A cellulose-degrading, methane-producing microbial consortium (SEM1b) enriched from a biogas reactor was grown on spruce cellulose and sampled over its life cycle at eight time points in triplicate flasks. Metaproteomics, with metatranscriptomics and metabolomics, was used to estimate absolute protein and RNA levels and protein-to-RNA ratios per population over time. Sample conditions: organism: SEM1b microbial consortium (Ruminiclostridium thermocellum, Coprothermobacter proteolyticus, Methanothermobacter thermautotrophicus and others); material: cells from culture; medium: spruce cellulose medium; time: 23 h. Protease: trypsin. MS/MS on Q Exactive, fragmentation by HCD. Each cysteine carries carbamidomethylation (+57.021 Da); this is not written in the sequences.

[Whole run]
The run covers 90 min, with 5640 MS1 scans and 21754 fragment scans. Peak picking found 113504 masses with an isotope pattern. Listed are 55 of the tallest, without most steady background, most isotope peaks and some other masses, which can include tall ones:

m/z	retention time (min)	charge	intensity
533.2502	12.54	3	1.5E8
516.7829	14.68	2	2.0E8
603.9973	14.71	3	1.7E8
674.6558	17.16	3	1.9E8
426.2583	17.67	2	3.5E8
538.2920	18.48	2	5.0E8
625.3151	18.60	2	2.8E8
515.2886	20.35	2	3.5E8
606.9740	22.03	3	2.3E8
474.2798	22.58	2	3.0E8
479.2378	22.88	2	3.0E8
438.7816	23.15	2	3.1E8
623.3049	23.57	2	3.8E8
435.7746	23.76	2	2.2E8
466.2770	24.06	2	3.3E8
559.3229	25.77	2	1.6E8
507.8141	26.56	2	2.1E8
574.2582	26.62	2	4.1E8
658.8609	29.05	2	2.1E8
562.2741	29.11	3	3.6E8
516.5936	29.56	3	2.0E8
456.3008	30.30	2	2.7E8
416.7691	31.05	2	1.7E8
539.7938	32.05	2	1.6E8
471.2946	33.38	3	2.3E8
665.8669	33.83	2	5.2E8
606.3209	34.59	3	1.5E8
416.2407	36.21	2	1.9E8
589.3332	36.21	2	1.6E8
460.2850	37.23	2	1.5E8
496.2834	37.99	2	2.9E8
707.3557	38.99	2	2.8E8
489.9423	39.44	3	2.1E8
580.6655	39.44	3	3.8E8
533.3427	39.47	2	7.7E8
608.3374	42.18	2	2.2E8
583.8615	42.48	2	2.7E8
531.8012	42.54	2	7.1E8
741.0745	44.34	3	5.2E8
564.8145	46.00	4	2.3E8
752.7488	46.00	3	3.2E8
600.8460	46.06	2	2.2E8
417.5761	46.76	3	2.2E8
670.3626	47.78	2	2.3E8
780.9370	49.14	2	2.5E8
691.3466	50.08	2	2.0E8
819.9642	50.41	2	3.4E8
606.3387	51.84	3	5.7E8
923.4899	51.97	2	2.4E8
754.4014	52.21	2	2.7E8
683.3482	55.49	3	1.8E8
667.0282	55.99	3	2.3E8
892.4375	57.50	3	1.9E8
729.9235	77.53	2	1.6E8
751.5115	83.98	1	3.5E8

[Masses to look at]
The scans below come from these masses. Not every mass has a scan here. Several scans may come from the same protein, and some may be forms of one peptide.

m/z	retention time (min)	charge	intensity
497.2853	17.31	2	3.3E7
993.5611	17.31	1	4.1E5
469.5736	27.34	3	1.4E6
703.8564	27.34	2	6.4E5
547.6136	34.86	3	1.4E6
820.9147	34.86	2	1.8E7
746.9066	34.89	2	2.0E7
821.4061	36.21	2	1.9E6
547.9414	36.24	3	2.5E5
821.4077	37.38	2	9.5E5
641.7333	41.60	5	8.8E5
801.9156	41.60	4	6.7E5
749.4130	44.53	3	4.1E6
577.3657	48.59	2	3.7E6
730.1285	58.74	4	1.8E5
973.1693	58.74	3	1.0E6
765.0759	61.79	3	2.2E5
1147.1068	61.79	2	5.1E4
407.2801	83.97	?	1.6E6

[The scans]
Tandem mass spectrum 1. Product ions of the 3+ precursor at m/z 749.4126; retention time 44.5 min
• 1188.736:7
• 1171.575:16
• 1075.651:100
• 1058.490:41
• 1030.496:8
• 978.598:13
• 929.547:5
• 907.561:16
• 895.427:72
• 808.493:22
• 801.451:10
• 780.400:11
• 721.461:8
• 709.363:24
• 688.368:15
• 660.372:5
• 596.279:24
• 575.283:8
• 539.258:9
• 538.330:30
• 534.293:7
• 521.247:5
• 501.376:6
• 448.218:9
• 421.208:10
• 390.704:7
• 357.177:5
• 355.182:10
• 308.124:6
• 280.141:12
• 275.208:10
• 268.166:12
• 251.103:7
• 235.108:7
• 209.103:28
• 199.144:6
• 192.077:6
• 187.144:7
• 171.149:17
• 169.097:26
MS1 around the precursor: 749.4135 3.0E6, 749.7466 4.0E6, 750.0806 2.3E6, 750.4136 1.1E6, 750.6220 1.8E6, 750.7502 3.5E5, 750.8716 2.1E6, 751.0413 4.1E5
Ranked matches: unassigned

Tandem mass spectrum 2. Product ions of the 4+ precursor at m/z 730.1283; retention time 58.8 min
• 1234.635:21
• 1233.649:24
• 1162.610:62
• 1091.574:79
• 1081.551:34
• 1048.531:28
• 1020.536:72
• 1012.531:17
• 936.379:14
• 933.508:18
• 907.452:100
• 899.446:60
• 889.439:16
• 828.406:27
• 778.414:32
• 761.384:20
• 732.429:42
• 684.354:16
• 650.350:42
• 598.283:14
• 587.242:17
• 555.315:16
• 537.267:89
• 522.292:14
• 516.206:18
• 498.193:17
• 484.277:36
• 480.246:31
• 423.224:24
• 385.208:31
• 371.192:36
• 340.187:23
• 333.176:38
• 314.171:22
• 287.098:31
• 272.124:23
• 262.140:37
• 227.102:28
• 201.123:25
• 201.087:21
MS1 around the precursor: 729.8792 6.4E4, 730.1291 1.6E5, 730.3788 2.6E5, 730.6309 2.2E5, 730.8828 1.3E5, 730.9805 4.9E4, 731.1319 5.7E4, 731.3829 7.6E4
Ranked matches:
1. IAEAVAESGAISIVGGGDSAAAIEQLGFADK, 0.99
From: Phosphoglycerate kinase (pgk, L7VTZ3, Thermoclostridium stercorarium)
Peak annotations: [(201.087, "AE internal"), (201.123, "IS internal"), (262.140, "y2"), (272.124, "AEA internal"), (287.098, "GGGD internal"), (314.171, "b3"), (333.176, "y3"), (371.192, "IEQ internal"), (385.208, "b4"), (480.246, "y4"), (484.277, "b5"), (537.267, "y5"), (555.315, "b6"), (650.350, "y6"), (684.354, "b7"), (761.384, "y7-NH3"), (778.414, "y7"), (828.406, "b9"), (889.439, "y8-H2O"), (899.446, "b10"), (907.452, "y8"), (1012.531, "b11"), (1020.536, "y9"), (1081.551, "b12-H2O"), (1091.574, "y10"), (1162.610, "y11"), (1233.649, "y12")]

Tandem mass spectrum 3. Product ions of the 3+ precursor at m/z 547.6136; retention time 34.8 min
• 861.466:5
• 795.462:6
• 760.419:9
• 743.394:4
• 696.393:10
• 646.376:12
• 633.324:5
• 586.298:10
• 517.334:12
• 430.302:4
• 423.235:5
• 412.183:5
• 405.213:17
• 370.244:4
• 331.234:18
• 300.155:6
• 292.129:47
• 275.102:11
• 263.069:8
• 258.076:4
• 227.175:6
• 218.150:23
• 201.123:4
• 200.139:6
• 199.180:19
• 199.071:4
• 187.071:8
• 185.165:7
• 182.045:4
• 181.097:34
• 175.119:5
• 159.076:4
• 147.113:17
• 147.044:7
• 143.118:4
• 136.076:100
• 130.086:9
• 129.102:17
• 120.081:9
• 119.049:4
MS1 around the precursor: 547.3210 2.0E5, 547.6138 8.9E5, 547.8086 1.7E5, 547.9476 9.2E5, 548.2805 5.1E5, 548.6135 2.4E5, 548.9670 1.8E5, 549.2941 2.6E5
Ranked matches:
1. YQLIDM(ox)TNESVLAK, 0.99
From: Acetate kinase (ackA, O52594, Acetivibrio thermocellus)
Peak annotations: [(129.102, "y1-H2O"), (130.086, "y1-NH3"), (136.076, "imm. Y"), (147.113, "y1"), (199.180, "LI-CO internal"), (200.139, "y2-H2O"), (201.123, "y2-NH3"), (218.150, "y2"), (227.175, "LI internal"), (263.069, "DM(ox) internal"), (275.102, "b2-NH3"), (292.129, "b2"), (331.234, "y3"), (405.213, "b3"), (430.302, "y4"), (517.334, "y5"), (633.324, "b5"), (646.376, "y6"), (743.394, "y7-NH3"), (760.419, "y7"), (861.466, "y8")]

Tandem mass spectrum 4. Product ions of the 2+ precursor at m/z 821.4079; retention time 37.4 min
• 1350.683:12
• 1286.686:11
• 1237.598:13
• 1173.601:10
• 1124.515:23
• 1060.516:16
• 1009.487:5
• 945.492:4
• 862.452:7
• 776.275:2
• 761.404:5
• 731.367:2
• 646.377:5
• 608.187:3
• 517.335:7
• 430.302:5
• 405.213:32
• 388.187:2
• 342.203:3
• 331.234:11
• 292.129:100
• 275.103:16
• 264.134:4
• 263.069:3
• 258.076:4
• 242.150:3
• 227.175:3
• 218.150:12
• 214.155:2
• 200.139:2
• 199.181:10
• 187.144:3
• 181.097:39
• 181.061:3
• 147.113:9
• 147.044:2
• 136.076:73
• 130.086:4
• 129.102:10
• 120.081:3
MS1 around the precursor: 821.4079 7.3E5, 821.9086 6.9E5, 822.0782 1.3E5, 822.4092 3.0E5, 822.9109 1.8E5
Compared with scan 3, the neutral mass is about 0.98 Da heavier. Recurring here: scan 3's b2, b3, y1, y2, y3, y4, y5 and y6. Shifted by that mass: that scan's y7 to 761.404, y8 to 862.452.
Ranked matches:
1. YQLIDM(ox)TN(deam)ESVLAK, 0.99
From: Acetate kinase (ackA, O52594, Acetivibrio thermocellus)
Peak annotations: [(129.102, "y1-H2O"), (130.086, "y1-NH3"), (136.076, "imm. Y"), (147.113, "y1"), (199.181, "LI-CO internal"), (200.139, "y2-H2O"), (214.155, "QL-CO internal"), (218.150, "y2"), (227.175, "LI internal"), (242.150, "QL internal"), (263.069, "DM(ox) internal"), (264.134, "a2"), (275.103, "b2-NH3"), (292.129, "b2"), (331.234, "y3"), (342.203, "LID internal"), (388.187, "b3-NH3"), (405.213, "b3"), (430.302, "y4"), (517.335, "y5"), (646.377, "y6"), (731.367, "y13-NH3++"), (761.404, "y7"), (862.452, "y8"), (945.492, "y9-CH4SO"), (1009.487, "y9"), (1060.516, "y10-CH4SO"), (1124.515, "y10"), (1173.601, "y11-CH4SO"), (1237.598, "y11"), (1286.686, "y12-CH4SO"), (1350.683, "y12")]

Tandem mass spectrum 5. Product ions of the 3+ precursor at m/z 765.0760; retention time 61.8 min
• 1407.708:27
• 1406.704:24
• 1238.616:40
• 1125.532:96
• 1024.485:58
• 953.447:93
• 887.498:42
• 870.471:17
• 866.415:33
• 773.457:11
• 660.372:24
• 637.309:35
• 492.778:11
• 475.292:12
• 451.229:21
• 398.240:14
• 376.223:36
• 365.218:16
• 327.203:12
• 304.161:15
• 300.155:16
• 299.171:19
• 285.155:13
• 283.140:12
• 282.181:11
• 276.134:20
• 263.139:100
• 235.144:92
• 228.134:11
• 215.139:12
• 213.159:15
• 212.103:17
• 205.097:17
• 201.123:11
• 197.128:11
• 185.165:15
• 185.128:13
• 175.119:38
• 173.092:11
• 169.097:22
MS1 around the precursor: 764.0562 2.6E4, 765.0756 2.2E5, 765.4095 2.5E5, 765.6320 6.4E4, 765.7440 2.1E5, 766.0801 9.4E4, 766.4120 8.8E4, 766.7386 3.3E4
Ranked matches:
1. YVIVNALNPAITASTQWFER, 0.99
From: Adenylosuccinate lyase (Cthe_0741, A3DDE7, Acetivibrio thermocellus)
Peak annotations: [(169.097, "PA internal"), (173.092, "TA internal"), (175.119, "y1"), (185.128, "AL internal"), (185.165, "VI-CO internal"), (197.128, "IT-H2O internal"), (212.103, "NP internal"), (213.159, "VI internal"), (215.139, "IT internal"), (228.134, "LN internal"), (235.144, "a2"), (263.139, "b2"), (282.181, "PAI internal"), (283.140, "NPA internal"), (285.155, "VNA internal"), (299.171, "NAL internal"), (304.161, "y2"), (327.203, "IVN internal"), (376.223, "b3"), (398.240, "IVNA internal"), (451.229, "y3"), (475.292, "b4"), (637.309, "y4"), (660.372, "b6"), (773.457, "b7"), (866.415, "y6"), (870.471, "b8-NH3"), (887.498, "b8"), (953.447, "y7"), (1024.485, "y8"), (1125.532, "y9"), (1238.616, "y10"), (1406.704, "y12"), (1407.708, "y12 iso1")]

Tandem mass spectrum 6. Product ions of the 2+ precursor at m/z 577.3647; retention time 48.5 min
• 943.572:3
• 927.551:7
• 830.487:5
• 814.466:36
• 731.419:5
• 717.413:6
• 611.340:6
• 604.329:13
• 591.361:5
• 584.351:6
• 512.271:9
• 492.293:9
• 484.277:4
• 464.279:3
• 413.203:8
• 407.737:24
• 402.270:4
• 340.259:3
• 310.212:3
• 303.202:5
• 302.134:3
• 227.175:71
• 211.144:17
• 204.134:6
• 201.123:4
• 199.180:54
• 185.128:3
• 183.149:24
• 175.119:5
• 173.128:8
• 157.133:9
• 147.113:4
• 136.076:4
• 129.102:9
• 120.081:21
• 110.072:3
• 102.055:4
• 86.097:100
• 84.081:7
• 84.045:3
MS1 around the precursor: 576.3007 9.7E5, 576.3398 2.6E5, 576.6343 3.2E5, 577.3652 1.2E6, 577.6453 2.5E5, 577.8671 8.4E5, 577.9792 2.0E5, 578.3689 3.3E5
Ranked matches:
1. LLLPISN(deam)VVGK, 0.95
From: Phosphoglycerate kinase (pgk, L7VTZ3, Thermoclostridium stercorarium)
Peak annotations: [(84.081, "imm. K-NH3"), (86.097, "imm. L/I"), (129.102, "y1-H2O"), (147.113, "y1"), (173.128, "IS-CO internal"), (183.149, "LP-CO internal"), (199.180, "a2"), (201.123, "IS internal"), (204.134, "y2"), (211.144, "LP internal"), (227.175, "b2"), (302.134, "SN(deam)V internal"), (303.202, "y3"), (340.259, "b3"), (402.270, "y4"), (407.737, "y8++"), (413.203, "PISN(deam) internal"), (464.279, "y9++"), (512.271, "PISN(deam)V internal"), (604.329, "y6"), (611.340, "PISN(deam)VV internal"), (717.413, "y7"), (814.466, "y8"), (927.551, "y9")]

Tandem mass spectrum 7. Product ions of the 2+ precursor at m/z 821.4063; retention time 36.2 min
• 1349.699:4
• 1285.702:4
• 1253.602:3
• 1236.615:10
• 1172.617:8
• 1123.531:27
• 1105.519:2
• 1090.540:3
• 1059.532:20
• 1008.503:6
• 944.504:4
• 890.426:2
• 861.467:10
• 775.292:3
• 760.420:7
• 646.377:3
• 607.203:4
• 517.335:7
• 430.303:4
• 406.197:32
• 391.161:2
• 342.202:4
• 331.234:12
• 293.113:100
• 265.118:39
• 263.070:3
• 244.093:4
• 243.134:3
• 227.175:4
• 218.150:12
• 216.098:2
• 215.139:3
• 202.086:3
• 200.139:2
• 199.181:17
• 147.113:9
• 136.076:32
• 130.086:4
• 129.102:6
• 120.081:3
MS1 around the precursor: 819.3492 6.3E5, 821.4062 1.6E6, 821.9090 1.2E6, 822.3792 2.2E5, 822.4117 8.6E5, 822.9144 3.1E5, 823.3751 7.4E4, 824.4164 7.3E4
The same precursor as scan 4. A modification may sit on another residue here, which would move the fragments between the two sites. Recurring here: scan 4's y1, y2, y3, y4, y5 and y6.
Ranked matches:
1. YQ(deam)LIDM(ox)TNESVLAK, 0.98
From: Acetate kinase (ackA, O52594, Acetivibrio thermocellus)
Peak annotations: [(129.102, "y1-H2O"), (130.086, "y1-NH3"), (136.076, "imm. Y"), (147.113, "y1"), (199.181, "LI-CO internal"), (200.139, "y2-H2O"), (215.139, "Q(deam)L-CO internal"), (216.098, "TN internal"), (218.150, "y2"), (227.175, "LI internal"), (243.134, "Q(deam)L internal"), (244.093, "NE internal"), (263.070, "DM(ox) internal"), (265.118, "a2"), (293.113, "b2"), (331.234, "y3"), (342.202, "LID internal"), (406.197, "b3"), (430.303, "y4"), (517.335, "y5"), (646.377, "y6"), (760.420, "y7"), (861.467, "y8"), (944.504, "y9-CH4SO"), (1008.503, "y9"), (1059.532, "y10-CH4SO"), (1105.519, "y10-H2O"), (1123.531, "y10"), (1172.617, "y11-CH4SO"), (1236.615, "y11"), (1285.702, "y12-CH4SO"), (1349.699, "y12")]

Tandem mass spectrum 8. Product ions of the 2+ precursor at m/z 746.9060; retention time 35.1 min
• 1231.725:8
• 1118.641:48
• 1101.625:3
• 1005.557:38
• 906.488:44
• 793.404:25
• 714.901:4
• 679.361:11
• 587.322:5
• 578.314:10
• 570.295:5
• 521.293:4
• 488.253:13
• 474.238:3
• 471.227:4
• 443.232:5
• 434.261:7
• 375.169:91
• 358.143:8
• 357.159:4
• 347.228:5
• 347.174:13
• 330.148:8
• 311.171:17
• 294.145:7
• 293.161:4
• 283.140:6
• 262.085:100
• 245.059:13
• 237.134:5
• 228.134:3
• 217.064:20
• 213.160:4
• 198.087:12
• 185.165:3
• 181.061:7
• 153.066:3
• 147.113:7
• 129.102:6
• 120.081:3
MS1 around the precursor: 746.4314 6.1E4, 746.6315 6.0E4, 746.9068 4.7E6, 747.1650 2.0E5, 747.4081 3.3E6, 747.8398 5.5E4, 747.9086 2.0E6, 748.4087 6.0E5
Ranked matches:
1. M(ox)NILVINTGSSSLK, 0.99
From: Acetate kinase (ackA, O52594, Acetivibrio thermocellus)
Peak annotations: [(129.102, "y1-H2O"), (147.113, "y1"), (185.165, "LV-CO internal"), (198.087, "b2-CH4SO"), (213.160, "LV internal"), (228.134, "NI internal"), (245.059, "b2-NH3"), (262.085, "b2"), (311.171, "b3-CH4SO"), (347.174, "a3"), (347.228, "y3"), (357.159, "b3-H2O"), (358.143, "b3-NH3"), (375.169, "b3"), (434.261, "y4"), (471.227, "b4-NH3"), (488.253, "b4"), (521.293, "y5"), (570.295, "b5-NH3"), (578.314, "y6"), (587.322, "b5"), (679.361, "y7"), (714.901, "parent-CH4SO++"), (793.404, "y8"), (906.488, "y9"), (1005.557, "y10"), (1118.641, "y11"), (1231.725, "y12")]

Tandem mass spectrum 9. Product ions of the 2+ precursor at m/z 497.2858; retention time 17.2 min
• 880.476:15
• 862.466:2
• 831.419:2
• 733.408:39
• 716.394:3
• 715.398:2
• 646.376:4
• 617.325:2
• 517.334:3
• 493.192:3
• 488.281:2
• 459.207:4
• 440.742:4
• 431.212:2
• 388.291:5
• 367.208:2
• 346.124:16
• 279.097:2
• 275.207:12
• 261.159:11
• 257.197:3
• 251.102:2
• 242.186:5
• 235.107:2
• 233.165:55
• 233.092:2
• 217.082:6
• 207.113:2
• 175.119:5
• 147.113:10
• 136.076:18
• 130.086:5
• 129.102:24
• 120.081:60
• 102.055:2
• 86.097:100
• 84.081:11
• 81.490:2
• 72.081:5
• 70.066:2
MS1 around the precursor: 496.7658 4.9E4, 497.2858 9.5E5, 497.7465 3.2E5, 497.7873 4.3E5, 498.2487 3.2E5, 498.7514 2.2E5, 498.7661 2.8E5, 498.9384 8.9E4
Ranked matches:
1. LFSEEIKK, 0.99
From: Phosphoglycerate kinase (pgk, L7VTZ3, Thermoclostridium stercorarium)
Peak annotations: [(84.081, "imm. K-NH3"), (86.097, "imm. L/I"), (102.055, "imm. E"), (120.081, "imm. F"), (129.102, "y1-H2O"), (130.086, "y1-NH3"), (147.113, "y1"), (207.113, "FS-CO internal"), (217.082, "SE internal"), (233.165, "a2"), (235.107, "FS internal"), (242.186, "IK internal"), (257.197, "y2-H2O"), (261.159, "b2"), (275.207, "y2"), (346.124, "SEE internal"), (367.208, "y6++"), (388.291, "y3"), (440.742, "y7++"), (459.207, "SEEI internal"), (488.281, "parent-H2O++"), (493.192, "FSEE internal"), (517.334, "y4"), (646.376, "y5"), (715.398, "y6-H2O"), (733.408, "y6"), (862.466, "y7-H2O"), (880.476, "y7")]

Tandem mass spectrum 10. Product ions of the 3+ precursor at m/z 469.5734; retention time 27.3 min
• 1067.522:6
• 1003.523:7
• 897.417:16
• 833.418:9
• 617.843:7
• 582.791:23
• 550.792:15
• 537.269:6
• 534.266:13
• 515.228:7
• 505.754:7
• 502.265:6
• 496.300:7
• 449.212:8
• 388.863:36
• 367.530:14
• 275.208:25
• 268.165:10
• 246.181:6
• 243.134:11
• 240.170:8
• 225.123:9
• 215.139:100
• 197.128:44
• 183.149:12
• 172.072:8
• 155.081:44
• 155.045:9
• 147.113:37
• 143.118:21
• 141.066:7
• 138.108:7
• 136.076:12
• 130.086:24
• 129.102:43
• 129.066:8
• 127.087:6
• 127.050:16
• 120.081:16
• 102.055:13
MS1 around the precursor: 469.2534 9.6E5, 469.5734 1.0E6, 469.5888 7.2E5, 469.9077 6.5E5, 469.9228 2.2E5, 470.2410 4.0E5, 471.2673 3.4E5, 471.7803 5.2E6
Ranked matches:
1. ELPGIACLM(diox)DKK, 0.90
From: Phosphoglycerate kinase (pgk, L7VTZ3, Thermoclostridium stercorarium)
Peak annotations: [(102.055, "a1"), (127.087, "PG-CO internal"), (129.102, "y1-H2O"), (130.086, "y1-NH3"), (138.108, "y2++"), (147.113, "y1"), (155.081, "PG internal"), (215.139, "a2"), (225.123, "b2-H2O"), (243.134, "b2"), (268.165, "LPG internal"), (275.208, "y2"), (388.863, "y10+++"), (449.212, "y7++"), (505.754, "y8++"), (534.266, "y9++"), (582.791, "y10++"), (897.417, "y7"), (1067.522, "y9")]

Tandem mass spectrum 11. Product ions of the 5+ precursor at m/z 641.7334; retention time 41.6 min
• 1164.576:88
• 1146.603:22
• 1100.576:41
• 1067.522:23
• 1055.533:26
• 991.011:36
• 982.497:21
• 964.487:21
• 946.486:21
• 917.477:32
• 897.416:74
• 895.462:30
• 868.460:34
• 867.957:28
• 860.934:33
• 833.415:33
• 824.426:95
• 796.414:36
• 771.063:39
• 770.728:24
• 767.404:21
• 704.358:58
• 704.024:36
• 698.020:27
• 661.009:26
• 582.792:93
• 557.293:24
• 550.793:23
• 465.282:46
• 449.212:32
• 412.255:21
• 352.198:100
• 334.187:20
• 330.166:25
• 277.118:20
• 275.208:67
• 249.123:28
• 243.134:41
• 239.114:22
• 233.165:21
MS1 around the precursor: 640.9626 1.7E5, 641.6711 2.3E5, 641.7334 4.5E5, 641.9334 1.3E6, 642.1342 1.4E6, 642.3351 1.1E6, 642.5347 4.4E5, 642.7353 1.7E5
Compared with scan 10, the neutral mass is about 1797.93 Da heavier. Recurring here: that scan's y2, y7, y7++, y9 and y10++.
Ranked matches:
1. ITHISTGGGASLEFLEGKELPGIACLM(diox)DKK, 0.85
From: Phosphoglycerate kinase (pgk, L7VTZ3, Thermoclostridium stercorarium)
Peak annotations: [(239.114, "TH internal"), (243.134, "LE internal"), (249.123, "EF-CO internal"), (275.208, "y2"), (277.118, "EF internal"), (330.166, "SLE internal"), (334.187, "b3-H2O"), (352.198, "b3"), (449.212, "y7++"), (465.282, "b4"), (582.792, "y10++"), (661.009, "y17+++"), (704.024, "y18+++"), (704.358, "y18+++ iso1"), (767.404, "b8"), (770.728, "y20+++"), (771.063, "y20+++ iso1"), (796.414, "y14++"), (824.426, "b9"), (860.934, "y15++"), (895.462, "b10"), (897.416, "y7"), (917.477, "y16++"), (964.487, "b19++"), (982.497, "b11"), (991.011, "y17++"), (1055.533, "y18++"), (1067.522, "y9"), (1164.576, "y10")]

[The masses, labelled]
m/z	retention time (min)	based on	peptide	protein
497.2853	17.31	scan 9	LFSEEIKK	pgk
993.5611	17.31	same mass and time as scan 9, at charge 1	LFSEEIKK	pgk
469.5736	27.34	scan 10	ELPGIACLM(diox)DKK	pgk
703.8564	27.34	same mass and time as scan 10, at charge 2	ELPGIACLM(diox)DKK	pgk
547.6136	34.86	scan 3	YQLIDM(ox)TNESVLAK	ackA
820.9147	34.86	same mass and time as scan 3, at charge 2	YQLIDM(ox)TNESVLAK	ackA
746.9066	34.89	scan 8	M(ox)NILVINTGSSSLK	ackA
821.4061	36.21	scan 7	YQ(deam)LIDM(ox)TNESVLAK	ackA
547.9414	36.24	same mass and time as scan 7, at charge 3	YQ(deam)LIDM(ox)TNESVLAK	ackA
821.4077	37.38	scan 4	YQLIDM(ox)TN(deam)ESVLAK	ackA
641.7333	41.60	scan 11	ITHISTGGGASLEFLEGKELPGIACLM(diox)DKK	pgk
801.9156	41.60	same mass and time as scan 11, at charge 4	ITHISTGGGASLEFLEGKELPGIACLM(diox)DKK	pgk
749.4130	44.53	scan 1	no label	-
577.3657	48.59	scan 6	LLLPISN(deam)VVGK	pgk
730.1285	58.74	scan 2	IAEAVAESGAISIVGGGDSAAAIEQLGFADK	pgk
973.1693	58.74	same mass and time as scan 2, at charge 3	IAEAVAESGAISIVGGGDSAAAIEQLGFADK	pgk
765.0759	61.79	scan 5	YVIVNALNPAITASTQWFER	Adenylosuccinate lyase (A3DDE7)
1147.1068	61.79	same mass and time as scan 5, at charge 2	YVIVNALNPAITASTQWFER	Adenylosuccinate lyase (A3DDE7)
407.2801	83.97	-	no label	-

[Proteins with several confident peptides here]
- Scans 2, 6, 9, 10 and 11: 5 peptides of Phosphoglycerate kinase (pgk, L7VTZ3, Thermoclostridium stercorarium). These scans cover residues 264-274, 306-313 and 338-398 of its 400 residues.
- Scans 3, 4, 7 and 8: 2 peptides of Acetate kinase (ackA, O52594, Acetivibrio thermocellus). These scans cover residues 1-28 of its 399 residues.